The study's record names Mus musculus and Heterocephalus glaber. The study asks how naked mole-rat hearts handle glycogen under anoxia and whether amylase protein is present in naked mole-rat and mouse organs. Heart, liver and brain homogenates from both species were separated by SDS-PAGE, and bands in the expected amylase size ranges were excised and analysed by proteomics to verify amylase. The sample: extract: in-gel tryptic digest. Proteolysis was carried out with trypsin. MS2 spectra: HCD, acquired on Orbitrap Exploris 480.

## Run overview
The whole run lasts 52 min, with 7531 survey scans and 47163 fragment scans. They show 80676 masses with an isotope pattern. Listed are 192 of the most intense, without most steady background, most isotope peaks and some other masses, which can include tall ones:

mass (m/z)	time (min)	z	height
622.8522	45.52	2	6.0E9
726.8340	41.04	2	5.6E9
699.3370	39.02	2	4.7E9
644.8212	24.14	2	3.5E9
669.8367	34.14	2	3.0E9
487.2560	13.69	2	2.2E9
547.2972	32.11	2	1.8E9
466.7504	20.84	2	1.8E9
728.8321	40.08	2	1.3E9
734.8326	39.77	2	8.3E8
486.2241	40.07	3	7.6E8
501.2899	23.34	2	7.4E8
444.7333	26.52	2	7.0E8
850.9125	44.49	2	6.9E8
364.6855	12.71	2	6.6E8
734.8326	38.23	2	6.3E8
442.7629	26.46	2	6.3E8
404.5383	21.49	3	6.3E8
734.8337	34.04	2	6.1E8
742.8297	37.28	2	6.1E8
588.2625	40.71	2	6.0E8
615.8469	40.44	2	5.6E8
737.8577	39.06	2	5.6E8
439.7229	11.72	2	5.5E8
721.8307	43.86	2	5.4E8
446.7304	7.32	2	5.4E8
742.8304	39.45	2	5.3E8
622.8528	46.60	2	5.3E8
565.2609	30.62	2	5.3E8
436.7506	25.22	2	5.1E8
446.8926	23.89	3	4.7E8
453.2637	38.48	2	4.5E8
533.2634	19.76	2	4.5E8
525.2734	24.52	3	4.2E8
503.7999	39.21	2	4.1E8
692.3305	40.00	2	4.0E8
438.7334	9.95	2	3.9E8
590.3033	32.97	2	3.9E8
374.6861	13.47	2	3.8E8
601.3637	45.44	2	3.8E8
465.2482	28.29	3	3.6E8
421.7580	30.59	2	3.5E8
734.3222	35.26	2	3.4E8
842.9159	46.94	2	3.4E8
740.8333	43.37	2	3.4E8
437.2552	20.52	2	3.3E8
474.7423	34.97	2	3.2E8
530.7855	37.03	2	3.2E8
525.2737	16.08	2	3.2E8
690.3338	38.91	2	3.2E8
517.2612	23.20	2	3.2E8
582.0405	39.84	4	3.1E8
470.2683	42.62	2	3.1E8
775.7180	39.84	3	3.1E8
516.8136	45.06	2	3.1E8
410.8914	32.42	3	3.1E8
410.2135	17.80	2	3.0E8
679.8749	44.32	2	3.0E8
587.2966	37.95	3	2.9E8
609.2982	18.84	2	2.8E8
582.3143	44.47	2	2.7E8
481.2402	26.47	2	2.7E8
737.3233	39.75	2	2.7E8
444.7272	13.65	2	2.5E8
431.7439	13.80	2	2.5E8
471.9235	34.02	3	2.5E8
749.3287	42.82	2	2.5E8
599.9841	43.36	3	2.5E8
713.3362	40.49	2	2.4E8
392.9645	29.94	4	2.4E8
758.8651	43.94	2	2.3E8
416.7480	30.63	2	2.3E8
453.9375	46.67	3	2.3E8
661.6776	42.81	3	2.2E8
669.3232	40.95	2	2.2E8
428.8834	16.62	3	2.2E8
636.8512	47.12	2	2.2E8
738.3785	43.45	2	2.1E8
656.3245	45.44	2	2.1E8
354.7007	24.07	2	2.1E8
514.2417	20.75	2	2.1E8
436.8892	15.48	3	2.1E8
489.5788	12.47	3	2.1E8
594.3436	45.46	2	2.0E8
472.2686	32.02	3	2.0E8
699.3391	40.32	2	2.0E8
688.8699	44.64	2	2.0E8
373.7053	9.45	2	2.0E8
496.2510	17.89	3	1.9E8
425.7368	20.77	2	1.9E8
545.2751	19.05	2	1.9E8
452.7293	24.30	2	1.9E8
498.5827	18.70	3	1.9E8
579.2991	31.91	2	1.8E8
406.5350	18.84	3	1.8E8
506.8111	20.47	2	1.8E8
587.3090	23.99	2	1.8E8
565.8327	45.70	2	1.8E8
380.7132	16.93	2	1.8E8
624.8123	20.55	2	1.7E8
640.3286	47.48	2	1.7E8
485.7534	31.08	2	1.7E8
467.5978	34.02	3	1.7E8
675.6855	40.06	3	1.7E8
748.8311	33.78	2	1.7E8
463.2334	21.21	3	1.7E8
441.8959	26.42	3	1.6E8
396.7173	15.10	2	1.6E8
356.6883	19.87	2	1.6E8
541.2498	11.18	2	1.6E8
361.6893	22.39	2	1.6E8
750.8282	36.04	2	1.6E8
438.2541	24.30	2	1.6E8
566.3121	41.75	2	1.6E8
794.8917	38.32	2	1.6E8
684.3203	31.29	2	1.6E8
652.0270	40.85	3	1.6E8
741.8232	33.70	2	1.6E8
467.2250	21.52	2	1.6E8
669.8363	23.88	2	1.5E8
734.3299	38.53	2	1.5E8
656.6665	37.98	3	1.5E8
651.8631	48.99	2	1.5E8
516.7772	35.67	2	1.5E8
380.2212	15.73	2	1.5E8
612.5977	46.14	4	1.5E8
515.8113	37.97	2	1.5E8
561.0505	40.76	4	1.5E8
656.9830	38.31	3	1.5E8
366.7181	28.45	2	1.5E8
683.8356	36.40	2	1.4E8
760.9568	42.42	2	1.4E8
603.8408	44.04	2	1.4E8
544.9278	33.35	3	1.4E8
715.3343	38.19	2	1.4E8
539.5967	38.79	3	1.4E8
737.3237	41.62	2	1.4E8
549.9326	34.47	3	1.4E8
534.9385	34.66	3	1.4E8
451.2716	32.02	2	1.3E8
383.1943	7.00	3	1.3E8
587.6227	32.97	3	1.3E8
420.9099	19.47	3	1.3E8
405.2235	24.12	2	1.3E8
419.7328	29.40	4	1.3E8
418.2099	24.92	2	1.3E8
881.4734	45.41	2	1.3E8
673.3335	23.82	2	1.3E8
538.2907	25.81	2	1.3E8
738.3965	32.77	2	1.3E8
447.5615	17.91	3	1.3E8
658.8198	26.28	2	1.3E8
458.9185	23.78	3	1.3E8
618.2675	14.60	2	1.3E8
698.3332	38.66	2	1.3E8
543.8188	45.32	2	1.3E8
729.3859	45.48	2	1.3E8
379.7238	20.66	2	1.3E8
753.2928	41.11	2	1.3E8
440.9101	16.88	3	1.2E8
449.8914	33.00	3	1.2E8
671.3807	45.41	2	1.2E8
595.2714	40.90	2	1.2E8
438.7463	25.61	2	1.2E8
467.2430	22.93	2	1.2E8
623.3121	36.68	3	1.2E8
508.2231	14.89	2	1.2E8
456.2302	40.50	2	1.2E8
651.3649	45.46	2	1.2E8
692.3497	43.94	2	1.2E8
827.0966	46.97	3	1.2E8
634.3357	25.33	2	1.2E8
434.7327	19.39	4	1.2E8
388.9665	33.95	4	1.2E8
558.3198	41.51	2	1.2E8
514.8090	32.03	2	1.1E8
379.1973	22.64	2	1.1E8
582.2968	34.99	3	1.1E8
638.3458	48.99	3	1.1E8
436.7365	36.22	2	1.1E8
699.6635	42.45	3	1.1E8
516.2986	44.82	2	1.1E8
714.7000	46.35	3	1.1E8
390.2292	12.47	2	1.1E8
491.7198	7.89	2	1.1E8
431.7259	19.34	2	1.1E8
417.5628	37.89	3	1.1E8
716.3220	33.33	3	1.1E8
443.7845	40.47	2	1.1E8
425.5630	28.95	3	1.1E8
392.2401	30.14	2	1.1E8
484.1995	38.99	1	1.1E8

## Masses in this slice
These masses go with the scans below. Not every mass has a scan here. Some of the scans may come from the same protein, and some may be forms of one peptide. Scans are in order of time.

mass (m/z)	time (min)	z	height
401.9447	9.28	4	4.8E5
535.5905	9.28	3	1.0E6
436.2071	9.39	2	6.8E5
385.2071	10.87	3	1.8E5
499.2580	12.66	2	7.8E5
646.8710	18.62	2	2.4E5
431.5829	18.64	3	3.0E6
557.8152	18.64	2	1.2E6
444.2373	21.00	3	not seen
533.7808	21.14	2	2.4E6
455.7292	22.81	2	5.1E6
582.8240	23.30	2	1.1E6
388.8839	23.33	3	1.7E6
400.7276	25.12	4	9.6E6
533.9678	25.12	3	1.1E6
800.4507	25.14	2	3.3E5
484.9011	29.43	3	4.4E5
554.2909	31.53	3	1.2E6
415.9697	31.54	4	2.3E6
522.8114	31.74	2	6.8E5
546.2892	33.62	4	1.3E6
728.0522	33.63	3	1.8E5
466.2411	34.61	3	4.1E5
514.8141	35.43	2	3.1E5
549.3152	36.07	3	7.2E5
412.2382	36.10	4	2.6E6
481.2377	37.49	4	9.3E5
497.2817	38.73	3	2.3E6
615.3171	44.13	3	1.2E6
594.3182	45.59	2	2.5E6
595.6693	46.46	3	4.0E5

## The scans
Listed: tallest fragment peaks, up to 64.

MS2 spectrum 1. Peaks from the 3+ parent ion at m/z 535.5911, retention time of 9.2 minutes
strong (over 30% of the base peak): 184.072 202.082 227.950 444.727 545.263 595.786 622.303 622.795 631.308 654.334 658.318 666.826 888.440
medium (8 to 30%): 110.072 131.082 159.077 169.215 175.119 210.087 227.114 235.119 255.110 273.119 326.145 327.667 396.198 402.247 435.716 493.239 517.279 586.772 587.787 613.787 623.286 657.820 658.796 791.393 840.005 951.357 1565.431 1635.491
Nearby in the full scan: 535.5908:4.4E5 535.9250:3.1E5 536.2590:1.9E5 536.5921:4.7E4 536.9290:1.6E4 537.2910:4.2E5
Annotation:
175.12: y1
402.25: y3
517.28: y4
654.33: y5
327.67: y5^2
791.39: y6
396.20: y6^2
888.44: y7
444.73: y7^2
545.26: y9^2
595.79: y10^2
631.31: y11^2
666.83: y12^2
202.08: b3
273.12: b4
435.72: y7-H2O^2
493.24: y8-NH3^2
586.77: y10-H2O^2
622.30: y11-H2O^2
622.80: y11-NH3^2
657.82: y12-H2O^2
658.32: y12-NH3^2
184.07: b3-H2O
255.11: b4-H2O
326.15: b5-H2O
131.08: internal-SA-CO
159.08: internal-SA
235.12: internal-PH
110.07: immonium H
ID: GGSAAATSNPHHDNIR
Est. probability: 99%
Other contenders: n/a
Protein: Mitochondrial fission factor (Mff, A0AAX6S1H1, Heterocephalus glaber)

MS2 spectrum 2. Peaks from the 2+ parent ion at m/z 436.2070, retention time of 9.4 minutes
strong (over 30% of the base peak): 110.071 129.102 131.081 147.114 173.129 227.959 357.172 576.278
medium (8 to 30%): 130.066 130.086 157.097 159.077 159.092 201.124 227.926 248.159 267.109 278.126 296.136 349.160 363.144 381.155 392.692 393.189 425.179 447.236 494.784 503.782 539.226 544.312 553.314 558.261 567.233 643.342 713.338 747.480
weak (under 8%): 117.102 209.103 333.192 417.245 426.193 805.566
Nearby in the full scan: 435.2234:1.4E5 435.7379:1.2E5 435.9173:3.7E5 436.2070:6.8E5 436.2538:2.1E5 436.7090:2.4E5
Annotation:
147.11: y1
333.19: y2
447.24: y3
576.28: y4
713.34: y5
357.17: y5^2
392.69: y6^2
159.08: b2
296.14: b3
425.18: b4
539.23: b5
129.10: y1-H2O
130.09: y1-NH3
278.13: b3-H2O
131.08: a2
209.10: internal-AH
267.11: internal-HE
363.14: internal-HEN-H2O
381.16: internal-HEN
567.23: internal-HENW
110.07: immonium H
159.09: immonium W
ID: SAHENWK
Est. probability: 99%
Other contenders: n/a
Protein: Transcription factor A, mitochondrial (TFAM, A0A0N8ET49, Heterocephalus glaber)

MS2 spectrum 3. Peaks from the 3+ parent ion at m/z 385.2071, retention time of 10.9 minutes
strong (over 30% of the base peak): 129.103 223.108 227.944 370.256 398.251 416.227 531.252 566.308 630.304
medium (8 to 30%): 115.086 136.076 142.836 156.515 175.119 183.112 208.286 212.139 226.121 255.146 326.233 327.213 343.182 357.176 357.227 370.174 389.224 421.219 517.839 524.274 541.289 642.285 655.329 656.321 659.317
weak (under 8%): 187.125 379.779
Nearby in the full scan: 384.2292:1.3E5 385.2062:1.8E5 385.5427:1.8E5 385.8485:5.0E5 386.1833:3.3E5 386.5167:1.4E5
Annotation:
175.12: y1
416.23: y4
531.25: y5
659.32: y6
327.21: b3
398.25: b4
255.15: y2-NH3
642.29: y6-NH3
370.17: y7-NH3^2
370.26: a4
ID: RVAAPQDGSPR
Est. probability: 99%
Other contenders: n/a
Protein: Steroid receptor RNA activator 1 (Sra1, G5AR65, Heterocephalus glaber)

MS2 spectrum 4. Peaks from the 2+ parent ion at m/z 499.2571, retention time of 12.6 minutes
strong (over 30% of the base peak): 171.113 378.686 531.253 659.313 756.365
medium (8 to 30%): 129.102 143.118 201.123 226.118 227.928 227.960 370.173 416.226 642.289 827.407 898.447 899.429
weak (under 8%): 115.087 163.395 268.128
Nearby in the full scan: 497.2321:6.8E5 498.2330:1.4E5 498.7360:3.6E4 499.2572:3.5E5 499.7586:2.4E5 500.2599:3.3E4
Against scan 3, this peptide measures about 156.10 Da lighter. The peaks in common include scan 3's y4, y5 and y6. Moved by the same mass: that scan's b3 to 171.11 (b2 here).
Annotation:
416.23: y4
531.25: y5
659.31: y6
756.37: y7
378.69: y7^2
827.41: y8
898.45: y9
171.11: b2
642.29: y6-NH3
370.17: y7-NH3^2
143.12: a2
226.12: internal-PQ
ID: VAAPQDGSPR
Est. probability: 99%
Other contenders: n/a
Protein: Steroid receptor RNA activator 1 (Sra1, G5AR65, Heterocephalus glaber)

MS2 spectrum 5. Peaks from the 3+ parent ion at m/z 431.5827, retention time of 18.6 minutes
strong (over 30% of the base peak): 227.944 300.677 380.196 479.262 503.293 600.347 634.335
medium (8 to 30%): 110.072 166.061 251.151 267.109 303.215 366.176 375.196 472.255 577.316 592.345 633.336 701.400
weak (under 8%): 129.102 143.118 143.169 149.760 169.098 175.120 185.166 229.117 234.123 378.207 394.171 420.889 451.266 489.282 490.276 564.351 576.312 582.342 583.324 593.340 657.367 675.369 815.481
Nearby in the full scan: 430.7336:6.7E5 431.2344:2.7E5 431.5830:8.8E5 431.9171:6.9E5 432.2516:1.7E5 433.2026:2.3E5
Annotation:
303.22: y2
503.29: y4
600.35: y5
300.68: y5^2
701.40: y6
251.15: b2
380.20: b3
479.26: b4
592.35: b5
129.10: y1-H2O
582.34: y5-H2O
583.32: y5-NH3
451.27: a4
564.35: a5
169.10: internal-PA
229.12: internal-EV
267.11: internal-HE
366.18: internal-HEV
110.07: immonium H
ID: IHEVLTPAERK
Est. probability: 99%
Other contenders: n/a
Protein: Transcription factor A, mitochondrial (TFAM, A0A0N8ET49, Heterocephalus glaber)

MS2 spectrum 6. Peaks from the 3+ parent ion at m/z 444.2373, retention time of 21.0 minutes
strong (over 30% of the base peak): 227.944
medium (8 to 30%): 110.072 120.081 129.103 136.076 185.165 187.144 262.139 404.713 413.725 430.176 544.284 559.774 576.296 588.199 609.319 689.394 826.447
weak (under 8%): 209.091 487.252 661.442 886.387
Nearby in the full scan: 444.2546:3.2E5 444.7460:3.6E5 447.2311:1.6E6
Annotation:
262.14: y2
576.30: y5
689.39: y6
559.77: y9^2
609.32: y10^2
826.45: b7
413.73: b7^2
129.10: y1-H2O
404.71: y7-H2O^2
487.25: b4-H2O
185.17: a2
110.07: immonium H
136.08: immonium Y
ID: LVYEHLAKDDK
Est. probability: 99%
Other contenders: n/a
Protein: Transcription factor A, mitochondrial (TFAM, A0A0N8ET49, Heterocephalus glaber)

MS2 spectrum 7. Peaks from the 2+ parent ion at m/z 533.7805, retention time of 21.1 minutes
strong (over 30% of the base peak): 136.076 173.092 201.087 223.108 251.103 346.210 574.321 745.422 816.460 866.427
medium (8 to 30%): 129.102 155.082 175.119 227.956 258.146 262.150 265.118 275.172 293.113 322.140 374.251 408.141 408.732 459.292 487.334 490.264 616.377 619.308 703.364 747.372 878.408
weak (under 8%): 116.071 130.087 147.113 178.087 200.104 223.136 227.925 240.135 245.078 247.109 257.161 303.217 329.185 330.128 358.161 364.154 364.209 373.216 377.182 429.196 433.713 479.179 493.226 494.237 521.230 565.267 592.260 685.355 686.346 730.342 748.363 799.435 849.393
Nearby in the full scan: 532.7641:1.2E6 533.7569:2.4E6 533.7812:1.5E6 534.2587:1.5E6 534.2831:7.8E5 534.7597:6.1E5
Annotation:
175.12: y1
303.22: y2
374.25: y3
487.33: y4
616.38: y5
745.42: y6
373.22: y6^2
816.46: y7
408.73: y7^2
490.26: y8^2
251.10: b2
322.14: b3
364.21: y6-H2O^2
799.44: y7-NH3
223.11: a2
173.09: internal-AE-CO
201.09: internal-AE
330.13: internal-AEE
364.15: internal-YAE
136.08: immonium Y
ID: SYAEELAKR
Est. probability: 99%
Other contenders: n/a
Protein: Very-long-chain 3-oxoacyl-CoA reductase (HSD17B12, A0A0N8EUV5, Heterocephalus glaber)

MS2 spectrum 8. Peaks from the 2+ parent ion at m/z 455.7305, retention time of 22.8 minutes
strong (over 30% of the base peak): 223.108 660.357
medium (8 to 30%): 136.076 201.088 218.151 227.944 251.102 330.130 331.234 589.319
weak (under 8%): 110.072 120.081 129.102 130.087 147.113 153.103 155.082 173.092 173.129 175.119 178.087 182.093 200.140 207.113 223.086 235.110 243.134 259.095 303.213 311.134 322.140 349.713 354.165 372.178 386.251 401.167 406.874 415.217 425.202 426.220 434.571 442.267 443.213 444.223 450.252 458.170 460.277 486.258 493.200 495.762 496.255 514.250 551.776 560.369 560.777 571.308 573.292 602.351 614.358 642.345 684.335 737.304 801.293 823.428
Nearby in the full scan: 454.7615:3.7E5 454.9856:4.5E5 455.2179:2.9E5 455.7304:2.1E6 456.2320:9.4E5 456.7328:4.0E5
Compared with scan 7, this peptide measures about 156.10 Da lighter. The peaks in common include that scan's b2 and b3. Shifted by that mass: scan 7's y2 to 147.11 (y1 here), y3 to 218.15 (y2 here), y4 to 331.23 (y3 here), y5 to 460.28 (y4 here), y6 to 589.32 (y5 here).
Annotation:
147.11: y1
218.15: y2
331.23: y3
460.28: y4
589.32: y5
660.36: y6
251.10: b2
322.14: b3
129.10: y1-H2O
130.09: y1-NH3
200.14: y2-H2O
442.27: y4-H2O
571.31: y5-H2O
642.35: y6-H2O
223.11: a2
173.09: internal-AE-CO
201.09: internal-AE
207.11: internal-YA-CO
235.11: internal-YA
243.13: internal-EL
259.10: internal-EE
330.13: internal-AEE
354.17: internal-EEL-H2O
372.18: internal-EEL
443.21: internal-AEEL
136.08: immonium Y
ID: SYAEELAK
Est. probability: 99%
Other contenders: n/a
Protein: Very-long-chain 3-oxoacyl-CoA reductase (HSD17B12, A0A0N8EUV5, Heterocephalus glaber)

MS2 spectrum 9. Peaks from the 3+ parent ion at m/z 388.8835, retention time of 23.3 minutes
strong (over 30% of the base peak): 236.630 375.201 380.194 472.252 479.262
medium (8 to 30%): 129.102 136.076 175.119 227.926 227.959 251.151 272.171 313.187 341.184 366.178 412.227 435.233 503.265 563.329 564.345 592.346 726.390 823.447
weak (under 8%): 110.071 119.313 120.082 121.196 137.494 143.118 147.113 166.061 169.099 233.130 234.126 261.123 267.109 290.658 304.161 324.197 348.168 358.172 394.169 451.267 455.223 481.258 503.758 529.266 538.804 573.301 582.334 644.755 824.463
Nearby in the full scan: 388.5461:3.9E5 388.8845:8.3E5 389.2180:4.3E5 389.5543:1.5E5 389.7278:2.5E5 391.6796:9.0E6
Compared with scan 5, this peptide measures about 128.10 Da lighter. The peaks in common include scan 5's b2, b3, b4 and b5. Shifted by that mass, divided by the ion's charge: that scan's y2 to 175.12 (y1 here), y4 to 375.20 (y3 here), y5 to 472.25 (y4 here), y5^2 to 236.63 (y4^2 here), y6 to 573.30 (y5 here).
Annotation:
175.12: y1
304.16: y2
375.20: y3
472.25: y4
236.63: y4^2
573.30: y5
251.15: b2
380.19: b3
479.26: b4
592.35: b5
358.17: y3-NH3
455.22: y4-NH3
451.27: a4
169.10: internal-PA
267.11: internal-HE
348.17: internal-HEV-H2O
366.18: internal-HEV
110.07: immonium H
ID: IHEVLTPAER
Est. probability: 99%
Other contenders: n/a
Protein: Transcription factor A, mitochondrial (TFAM, A0A0N8ET49, Heterocephalus glaber)

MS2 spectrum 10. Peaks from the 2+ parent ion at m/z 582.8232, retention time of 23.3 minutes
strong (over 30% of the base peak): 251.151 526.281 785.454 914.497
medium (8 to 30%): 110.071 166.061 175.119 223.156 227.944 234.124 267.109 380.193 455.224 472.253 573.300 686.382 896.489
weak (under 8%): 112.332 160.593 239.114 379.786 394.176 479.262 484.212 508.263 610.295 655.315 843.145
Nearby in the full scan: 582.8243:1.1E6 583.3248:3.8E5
Same neutral mass as scan 9, in a different charge state and at about the same time. The peaks in common include scan 9's b2, b3, b4, y1, y4 and y5.
Annotation:
175.12: y1
472.25: y4
573.30: y5
686.38: y6
785.45: y7
914.50: y8
526.28: y9^2
251.15: b2
380.19: b3
479.26: b4
455.22: y4-NH3
896.49: y8-H2O
223.16: a2
239.11: internal-HE-CO
267.11: internal-HE
110.07: immonium H
ID: IHEVLTPAER
Est. probability: 99%
Other contenders: n/a
Protein: Transcription factor A, mitochondrial (TFAM, A0A0N8ET49, Heterocephalus glaber)

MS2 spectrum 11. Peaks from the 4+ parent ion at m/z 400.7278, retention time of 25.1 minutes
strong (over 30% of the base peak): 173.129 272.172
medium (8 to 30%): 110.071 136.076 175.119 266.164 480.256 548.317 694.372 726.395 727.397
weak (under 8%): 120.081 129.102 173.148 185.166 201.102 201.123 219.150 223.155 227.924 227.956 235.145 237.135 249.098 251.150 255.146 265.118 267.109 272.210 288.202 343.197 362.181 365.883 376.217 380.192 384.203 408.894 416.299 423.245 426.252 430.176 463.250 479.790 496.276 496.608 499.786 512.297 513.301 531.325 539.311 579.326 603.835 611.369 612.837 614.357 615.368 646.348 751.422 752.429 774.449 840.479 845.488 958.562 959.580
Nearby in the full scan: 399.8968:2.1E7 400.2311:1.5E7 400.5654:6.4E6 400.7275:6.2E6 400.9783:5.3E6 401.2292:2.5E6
Compared with scan 6, the neutral mass is about 269.19 Da heavier. Shifted by that mass, divided by the ion's charge: that scan's y2 to 531.33 (y4 here), y5 to 845.49 (y7 here), y9^2 to 694.37 (y11^2 here).
Annotation:
175.12: y1
288.20: y2
416.30: y3
531.33: y4
266.16: y4^2
646.35: y5
774.45: y6
845.49: y7
423.25: y7^2
958.56: y8
479.79: y8^2
548.32: y9^2
365.88: y9^3
612.84: y10^2
408.89: y10^3
694.37: y11^2
463.25: y11^3
496.28: y12^3
376.22: b3
539.31: y9-H2O^2
603.84: y10-H2O^2
185.17: a2
362.18: internal-EHL-H2O
380.19: internal-EHL
430.18: internal-YEH
110.07: immonium H
136.08: immonium Y
496.61: y12^3 isotope
ID: LVYEHLAKDDKIR
Est. probability: 99%
Other contenders: n/a
Protein: Transcription factor A, mitochondrial (TFAM, A0A0N8ET49, Heterocephalus glaber)

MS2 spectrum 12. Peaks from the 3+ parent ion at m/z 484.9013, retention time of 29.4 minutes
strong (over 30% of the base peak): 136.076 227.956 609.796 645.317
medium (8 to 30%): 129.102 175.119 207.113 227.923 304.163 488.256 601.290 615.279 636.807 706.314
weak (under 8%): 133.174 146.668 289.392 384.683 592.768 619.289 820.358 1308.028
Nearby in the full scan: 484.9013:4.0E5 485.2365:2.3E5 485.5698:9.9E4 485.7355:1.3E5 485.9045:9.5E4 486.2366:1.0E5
Annotation:
175.12: y1
304.16: y2
619.29: y4
706.31: y5
488.26: y7^2
609.80: y9^2
645.32: y10^2
601.29: y9-NH3^2
636.81: y10-NH3^2
207.11: a2
136.08: immonium Y
ID: YANEIRSWEER
Est. probability: 99%
Other contenders: n/a
Protein: Transcription factor A, mitochondrial (TFAM, A0A0N8ET49, Heterocephalus glaber)

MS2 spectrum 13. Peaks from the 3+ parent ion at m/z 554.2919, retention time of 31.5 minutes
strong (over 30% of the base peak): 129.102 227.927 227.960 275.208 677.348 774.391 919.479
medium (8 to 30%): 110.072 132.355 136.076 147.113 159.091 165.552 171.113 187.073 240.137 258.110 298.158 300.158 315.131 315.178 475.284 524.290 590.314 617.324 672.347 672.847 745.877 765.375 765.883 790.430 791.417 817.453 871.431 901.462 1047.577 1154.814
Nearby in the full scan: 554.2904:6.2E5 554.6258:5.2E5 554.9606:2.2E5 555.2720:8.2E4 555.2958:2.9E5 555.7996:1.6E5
Annotation:
147.11: y1
275.21: y2
475.28: y4
590.31: y5
677.35: y6
790.43: y7
919.48: y8
1047.58: y9
524.29: y9^2
617.32: y10^2
745.88: y12^2
774.39: y13^2
171.11: b2
300.16: b3
871.43: b7
129.10: y1-H2O
901.46: y8-H2O
672.35: y11-H2O^2
672.85: y11-NH3^2
765.38: y13-H2O^2
765.88: y13-NH3^2
187.07: internal-GE
258.11: internal-EQ
315.13: internal-GEQ
159.09: immonium W
ID: LGEQWKELSDAEKK
Est. probability: 99%
Other contenders: n/a
Protein: Transcription factor A, mitochondrial (TFAM, A0A0N8ET49, Heterocephalus glaber)

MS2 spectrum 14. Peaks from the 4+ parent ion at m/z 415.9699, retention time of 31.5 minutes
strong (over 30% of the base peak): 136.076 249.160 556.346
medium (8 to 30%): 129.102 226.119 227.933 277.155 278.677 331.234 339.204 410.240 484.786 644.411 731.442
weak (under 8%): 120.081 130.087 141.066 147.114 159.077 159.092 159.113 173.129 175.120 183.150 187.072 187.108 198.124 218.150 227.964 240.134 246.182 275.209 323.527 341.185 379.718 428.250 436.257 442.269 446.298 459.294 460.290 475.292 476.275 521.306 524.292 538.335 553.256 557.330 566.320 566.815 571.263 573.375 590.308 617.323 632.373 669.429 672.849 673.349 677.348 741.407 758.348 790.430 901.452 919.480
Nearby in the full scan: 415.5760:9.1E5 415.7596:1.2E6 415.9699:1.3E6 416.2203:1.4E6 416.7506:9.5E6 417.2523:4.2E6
The same neutral mass as scan 13, in a different charge state and at about the same time. Recurring here: that scan's y2, y4, y5, y6, y7, y8, y9^2 and y10^2.
Annotation:
147.11: y1
275.21: y2
475.29: y4
590.31: y5
677.35: y6
790.43: y7
919.48: y8
524.29: y9^2
617.32: y10^2
341.19: y11^4
129.10: y1-H2O
130.09: y1-NH3
901.45: y8-H2O
672.85: y11-NH3^2
159.09: immonium W
673.35: y11-NH3^2 isotope
ID: LGEQWKELSDAEKK
Est. probability: 90%
Other contenders: n/a
Protein: Transcription factor A, mitochondrial (TFAM, A0A0N8ET49, Heterocephalus glaber)

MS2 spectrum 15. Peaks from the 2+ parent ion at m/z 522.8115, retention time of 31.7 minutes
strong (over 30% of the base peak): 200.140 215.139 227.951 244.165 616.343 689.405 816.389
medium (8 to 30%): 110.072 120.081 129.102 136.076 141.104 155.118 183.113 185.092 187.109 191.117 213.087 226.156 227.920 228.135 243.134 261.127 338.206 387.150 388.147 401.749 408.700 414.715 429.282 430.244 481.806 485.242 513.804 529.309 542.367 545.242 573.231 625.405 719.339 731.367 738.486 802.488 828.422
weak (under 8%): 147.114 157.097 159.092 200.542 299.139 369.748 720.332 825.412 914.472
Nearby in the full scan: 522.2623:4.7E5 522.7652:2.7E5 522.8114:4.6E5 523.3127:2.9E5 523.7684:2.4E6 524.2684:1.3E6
Annotation:
147.11: y1
244.17: y2
429.28: y4
542.37: y5
689.41: y6
802.49: y7
401.75: y7^2
243.13: b2
616.34: b5
129.10: y1-H2O
226.16: y2-H2O
625.41: y6-CH4SO
738.49: y7-CH4SO
369.75: y7-CH4SO^2
338.21: b3-H2O
485.24: b4-H2O
215.14: a2
513.80: precursor-H2O^2
ID: ELLM[Oxidation]LGKPK
Est. probability: 99%
Other contenders: n/a
Protein: Transcription factor A, mitochondrial (TFAM, A0A0N8ET49, Heterocephalus glaber)

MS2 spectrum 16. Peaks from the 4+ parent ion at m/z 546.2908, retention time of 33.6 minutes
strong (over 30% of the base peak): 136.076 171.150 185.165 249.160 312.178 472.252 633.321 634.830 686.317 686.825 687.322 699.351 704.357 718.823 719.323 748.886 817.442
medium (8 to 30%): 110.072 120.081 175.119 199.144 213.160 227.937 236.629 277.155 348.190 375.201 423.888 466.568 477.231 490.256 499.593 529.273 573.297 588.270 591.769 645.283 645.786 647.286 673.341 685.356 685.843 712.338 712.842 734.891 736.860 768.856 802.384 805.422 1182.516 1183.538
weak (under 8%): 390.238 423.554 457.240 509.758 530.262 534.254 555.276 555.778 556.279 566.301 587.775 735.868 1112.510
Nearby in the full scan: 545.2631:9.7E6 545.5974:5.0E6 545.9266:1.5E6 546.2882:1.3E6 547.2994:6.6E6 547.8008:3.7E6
Relative to scan 10, the neutral mass is about 1017.50 Da heavier. Shared peaks include scan 10's y1, y4 and y5.
Annotation:
175.12: y1
375.20: y3
472.25: y4
236.63: y4^2
573.30: y5
509.76: b8^2
566.30: b9^2
634.83: b10^2
423.55: b10^3
699.35: b11^2
466.57: b11^3
748.89: b12^2
499.59: b12^3
805.42: b13^2
556.28: y5-NH3
110.07: immonium H
136.08: immonium Y
423.89: b10^3 isotope
ID: AYREEVNRIHEVLTPAER
Est. probability: 99%
Other contenders: n/a
Protein: Transcription factor A, mitochondrial (TFAM, A0A0N8ET49, Heterocephalus glaber)

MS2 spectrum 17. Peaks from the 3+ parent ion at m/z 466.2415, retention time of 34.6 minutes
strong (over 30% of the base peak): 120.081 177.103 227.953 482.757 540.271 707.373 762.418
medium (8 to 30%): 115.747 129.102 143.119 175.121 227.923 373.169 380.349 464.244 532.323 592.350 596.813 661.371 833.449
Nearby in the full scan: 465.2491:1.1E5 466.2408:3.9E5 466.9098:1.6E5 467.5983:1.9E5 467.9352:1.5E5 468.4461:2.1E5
Annotation:
175.12: y1
464.24: y4
592.35: y5
707.37: y6
482.76: y9^2
540.27: y10^2
596.81: y11^2
177.10: a2
120.08: immonium F
ID: GFLDGSLDKSTTR
Est. probability: 99%
Other contenders: n/a
Protein: Cytochrome P450 20A1 (GW7_08024, G5B876, Heterocephalus glaber)

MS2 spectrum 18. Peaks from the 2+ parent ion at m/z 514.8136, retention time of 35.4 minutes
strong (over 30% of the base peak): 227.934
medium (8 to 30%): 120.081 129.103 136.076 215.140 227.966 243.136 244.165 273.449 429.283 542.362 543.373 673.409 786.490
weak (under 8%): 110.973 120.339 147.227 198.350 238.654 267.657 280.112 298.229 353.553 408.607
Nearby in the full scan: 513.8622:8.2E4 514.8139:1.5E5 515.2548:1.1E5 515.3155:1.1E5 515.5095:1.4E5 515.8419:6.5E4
Compared with scan 15, this peptide measures about 16.00 Da lighter. Recurring here: that scan's b2, y2, y4 and y5. Moved by the same mass: that scan's y6 to 673.41, y7 to 786.49.
Annotation:
244.17: y2
429.28: y4
542.36: y5
673.41: y6
786.49: y7
243.14: b2
129.10: y1-H2O
215.14: a2
ID: ELLMLGKPK
Est. probability: 99%
Other contenders: n/a
Protein: Transcription factor A, mitochondrial (TFAM, A0A0N8ET49, Heterocephalus glaber)

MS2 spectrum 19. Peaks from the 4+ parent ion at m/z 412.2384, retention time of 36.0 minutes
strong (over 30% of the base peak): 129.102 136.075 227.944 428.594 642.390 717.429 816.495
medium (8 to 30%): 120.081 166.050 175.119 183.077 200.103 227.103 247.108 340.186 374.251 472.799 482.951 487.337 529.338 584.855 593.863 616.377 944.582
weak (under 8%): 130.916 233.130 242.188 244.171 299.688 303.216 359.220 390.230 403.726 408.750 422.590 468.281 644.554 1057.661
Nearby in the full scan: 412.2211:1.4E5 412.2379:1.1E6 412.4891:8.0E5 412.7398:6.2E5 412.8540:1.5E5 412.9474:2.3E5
Annotation:
175.12: y1
303.22: y2
374.25: y3
487.34: y4
244.17: y4^2
616.38: y5
717.43: y6
359.22: y6^2
816.50: y7
408.75: y7^2
944.58: y8
472.80: y8^2
1057.66: y9
529.34: y9^2
593.86: y10^2
642.39: y11^2
428.59: y11^3
482.95: y12^3
200.10: b2
299.69: y5-H2O^2
584.86: y10-H2O^2
183.08: b2-NH3
227.10: internal-PE
242.19: internal-LK
340.19: internal-PEL
468.28: internal-PELK
136.08: immonium Y
ID: AQYPELKVTELAKR
Est. probability: 99%
Other contenders: n/a
Protein: Transcription factor A, mitochondrial (TFAM, A0A0N8ET49, Heterocephalus glaber)

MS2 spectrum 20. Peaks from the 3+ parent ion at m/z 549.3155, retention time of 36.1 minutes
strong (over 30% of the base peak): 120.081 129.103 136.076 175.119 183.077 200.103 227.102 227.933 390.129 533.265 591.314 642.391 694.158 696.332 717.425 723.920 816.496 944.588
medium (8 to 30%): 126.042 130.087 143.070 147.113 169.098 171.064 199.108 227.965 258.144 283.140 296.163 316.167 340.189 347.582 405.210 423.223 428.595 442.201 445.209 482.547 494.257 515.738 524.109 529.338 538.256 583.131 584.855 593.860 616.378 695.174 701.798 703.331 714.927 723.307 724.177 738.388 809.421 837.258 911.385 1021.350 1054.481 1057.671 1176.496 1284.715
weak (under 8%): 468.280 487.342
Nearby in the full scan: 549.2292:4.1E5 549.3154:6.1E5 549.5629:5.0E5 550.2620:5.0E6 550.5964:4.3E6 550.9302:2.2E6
Same neutral mass as scan 19, in a different charge state and at about the same time. The peaks in common include scan 19's y6, y7, y8, y9, y9^2, y10^2, y11^2 and y11^3.
Annotation:
175.12: y1
616.38: y5
717.43: y6
816.50: y7
944.59: y8
1057.67: y9
529.34: y9^2
593.86: y10^2
642.39: y11^2
428.60: y11^3
723.92: y12^2
200.10: b2
584.86: y10-H2O^2
183.08: b2-NH3
340.19: internal-PEL
468.28: internal-PELK
136.08: immonium Y
ID: AQYPELKVTELAKR
Est. probability: 99%
Other contenders: n/a
Protein: Transcription factor A, mitochondrial (TFAM, A0A0N8ET49, Heterocephalus glaber)

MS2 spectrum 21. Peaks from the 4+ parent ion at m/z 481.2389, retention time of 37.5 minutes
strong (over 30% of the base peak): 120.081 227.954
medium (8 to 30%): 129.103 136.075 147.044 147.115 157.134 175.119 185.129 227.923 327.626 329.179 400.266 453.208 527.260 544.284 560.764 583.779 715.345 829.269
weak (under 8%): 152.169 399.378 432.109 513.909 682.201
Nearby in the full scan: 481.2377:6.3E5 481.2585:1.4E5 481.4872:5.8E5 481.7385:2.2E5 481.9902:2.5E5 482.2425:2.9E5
Annotation: none
ID: unassigned

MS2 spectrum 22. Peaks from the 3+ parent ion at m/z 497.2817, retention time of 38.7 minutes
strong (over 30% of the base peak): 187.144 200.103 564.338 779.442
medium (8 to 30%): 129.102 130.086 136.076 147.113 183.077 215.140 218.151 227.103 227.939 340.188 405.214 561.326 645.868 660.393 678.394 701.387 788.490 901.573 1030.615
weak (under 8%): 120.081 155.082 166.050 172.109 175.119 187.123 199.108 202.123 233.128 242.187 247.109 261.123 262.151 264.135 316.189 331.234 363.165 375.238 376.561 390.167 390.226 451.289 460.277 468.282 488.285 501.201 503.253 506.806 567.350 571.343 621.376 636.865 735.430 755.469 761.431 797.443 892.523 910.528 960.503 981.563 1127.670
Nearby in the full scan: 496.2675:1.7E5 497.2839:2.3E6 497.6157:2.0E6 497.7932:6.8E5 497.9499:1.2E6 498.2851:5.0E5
Compared with scan 19, this peptide measures about 156.10 Da lighter. The peaks in common include scan 19's b2. Moved by the same mass: scan 19's y2 to 147.11 (y1 here), y3 to 218.15 (y2 here), y4 to 331.23 (y3 here), y5 to 460.28 (y4 here), y6 to 561.33 (y5 here).
Annotation:
147.11: y1
218.15: y2
331.23: y3
460.28: y4
561.33: y5
660.39: y6
788.49: y7
901.57: y8
451.29: y8^2
1030.62: y9
1127.67: y10
564.34: y10^2
376.56: y10^3
645.87: y11^2
200.10: b2
363.17: b3
129.10: y1-H2O
130.09: y1-NH3
506.81: y9-H2O^2
636.87: y11-H2O^2
701.39: y12-NH3^2
183.08: b2-NH3
172.11: a2
199.11: internal-PE-CO
227.10: internal-PE
233.13: internal-YP-CO
242.19: internal-LK
261.12: internal-YP
340.19: internal-PEL
390.17: internal-YPE
468.28: internal-PELK
503.25: internal-YPEL
567.35: internal-PELKV
136.08: immonium Y
ID: AQYPELKVTELAK
Est. probability: 99%
Other contenders: n/a
Protein: Transcription factor A, mitochondrial (TFAM, A0A0N8ET49, Heterocephalus glaber)

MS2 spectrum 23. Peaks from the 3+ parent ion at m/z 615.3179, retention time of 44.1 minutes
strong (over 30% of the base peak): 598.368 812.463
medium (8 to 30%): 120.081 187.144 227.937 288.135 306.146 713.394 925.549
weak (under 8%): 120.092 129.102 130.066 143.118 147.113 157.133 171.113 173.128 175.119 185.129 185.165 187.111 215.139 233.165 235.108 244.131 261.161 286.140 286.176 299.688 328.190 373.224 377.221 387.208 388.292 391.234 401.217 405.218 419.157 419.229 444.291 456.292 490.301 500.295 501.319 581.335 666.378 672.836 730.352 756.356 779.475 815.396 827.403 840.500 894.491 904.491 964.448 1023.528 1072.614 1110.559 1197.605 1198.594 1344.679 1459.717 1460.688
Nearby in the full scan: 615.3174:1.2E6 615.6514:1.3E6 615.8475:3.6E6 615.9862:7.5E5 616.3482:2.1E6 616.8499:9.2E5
Annotation:
147.11: y1
388.29: y3
666.38: y5
779.48: y6
894.49: y7
1023.53: y8
1110.56: y9
1197.61: y10
1344.68: y11
672.84: y11^2
1459.72: y12
730.35: y12^2
815.40: y14^2
215.14: b2
286.18: b3
129.10: y1-H2O
187.14: a2
286.14: internal-AVD
120.08: immonium F
ID: TIAVDFSSEDIYDKIK
Est. probability: 99%
Other contenders: n/a
Protein: Very-long-chain 3-oxoacyl-CoA reductase (HSD17B12, A0A0N8EUV5, Heterocephalus glaber)

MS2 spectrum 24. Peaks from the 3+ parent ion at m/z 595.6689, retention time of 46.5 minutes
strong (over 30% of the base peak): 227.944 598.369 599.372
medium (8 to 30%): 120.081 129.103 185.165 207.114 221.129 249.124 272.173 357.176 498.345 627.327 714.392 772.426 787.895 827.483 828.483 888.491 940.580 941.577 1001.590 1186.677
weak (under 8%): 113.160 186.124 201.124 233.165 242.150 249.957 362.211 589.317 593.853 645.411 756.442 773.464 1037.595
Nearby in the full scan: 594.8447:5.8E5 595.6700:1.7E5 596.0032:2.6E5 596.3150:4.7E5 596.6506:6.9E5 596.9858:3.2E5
Annotation:
272.17: y2
498.35: y4
645.41: y5
773.46: y6
888.49: y7
1001.59: y8
1186.68: y10
593.85: y10^2
772.43: y13^2
242.15: b2
357.18: b3
756.44: y6-NH3
120.08: immonium F
ID: LQDIEGKIDQFIIPR
Est. probability: 99%
Other contenders: n/a
Protein: Cytochrome P450 20A1 (GW7_08024, G5B876, Heterocephalus glaber)

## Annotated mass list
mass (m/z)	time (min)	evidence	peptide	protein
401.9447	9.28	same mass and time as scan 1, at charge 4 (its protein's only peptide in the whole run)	GGSAAATSNPHHDNIR	Mff (rests on one peptide)
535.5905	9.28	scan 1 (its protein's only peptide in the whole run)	GGSAAATSNPHHDNIR	Mff (rests on one peptide)
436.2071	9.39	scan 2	SAHENWK	TFAM
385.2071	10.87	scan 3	RVAAPQDGSPR	Sra1
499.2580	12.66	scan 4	VAAPQDGSPR	Sra1
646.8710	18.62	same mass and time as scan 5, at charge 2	IHEVLTPAERK	TFAM
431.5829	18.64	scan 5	IHEVLTPAERK	TFAM
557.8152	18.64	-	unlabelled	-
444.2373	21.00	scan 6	LVYEHLAKDDK	TFAM
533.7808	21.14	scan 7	SYAEELAKR	HSD17B12
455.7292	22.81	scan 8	SYAEELAK	HSD17B12
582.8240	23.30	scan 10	IHEVLTPAER	TFAM
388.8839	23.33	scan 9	IHEVLTPAER	TFAM
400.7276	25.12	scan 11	LVYEHLAKDDKIR	TFAM
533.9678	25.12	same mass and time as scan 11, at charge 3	LVYEHLAKDDKIR	TFAM
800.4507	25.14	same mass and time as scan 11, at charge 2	LVYEHLAKDDKIR	TFAM
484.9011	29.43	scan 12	YANEIRSWEER	TFAM
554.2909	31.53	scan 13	LGEQWKELSDAEKK	TFAM
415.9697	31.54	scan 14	LGEQWKELSDAEKK	TFAM
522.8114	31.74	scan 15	ELLM[Oxidation]LGKPK	TFAM
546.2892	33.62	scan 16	AYREEVNRIHEVLTPAER	TFAM
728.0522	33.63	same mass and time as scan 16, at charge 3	AYREEVNRIHEVLTPAER	TFAM
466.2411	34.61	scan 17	GFLDGSLDKSTTR	Cytochrome P450 20A1 (G5B876)
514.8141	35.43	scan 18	ELLMLGKPK	TFAM
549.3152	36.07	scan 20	AQYPELKVTELAKR	TFAM
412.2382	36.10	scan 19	AQYPELKVTELAKR	TFAM
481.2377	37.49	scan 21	unlabelled	-
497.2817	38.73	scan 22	AQYPELKVTELAK	TFAM
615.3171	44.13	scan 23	TIAVDFSSEDIYDKIK	HSD17B12
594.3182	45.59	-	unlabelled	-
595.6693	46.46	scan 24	LQDIEGKIDQFIIPR	Cytochrome P450 20A1 (G5B876)

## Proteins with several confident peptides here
- Scans 2, 5, 6, 9, 10, 11, 12, 13, 14, 15, 16, 18, 19, 20 and 22: 11 peptides of Transcription factor A, mitochondrial (TFAM, A0A0N8ET49, Heterocephalus glaber). These scans cover residues 70-97, 109-127, 148-156, 184-190 and 198-221 of its 247 residues.
- Scans 3 and 4: 2 peptides of Steroid receptor RNA activator 1 (Sra1, G5AR65, Heterocephalus glaber). These scans cover residues 40-50 of its 223 residues.
- Scans 7, 8 and 23: 3 peptides of Very-long-chain 3-oxoacyl-CoA reductase (HSD17B12, A0A0N8EUV5, Heterocephalus glaber). These scans cover residues 65-73 and 104-119 of its 312 residues.
- Scans 17 and 24: 2 peptides of Cytochrome P450 20A1 (GW7_08024, G5B876, Heterocephalus glaber). These scans cover residues 216-228 and 354-368 of its 470 residues.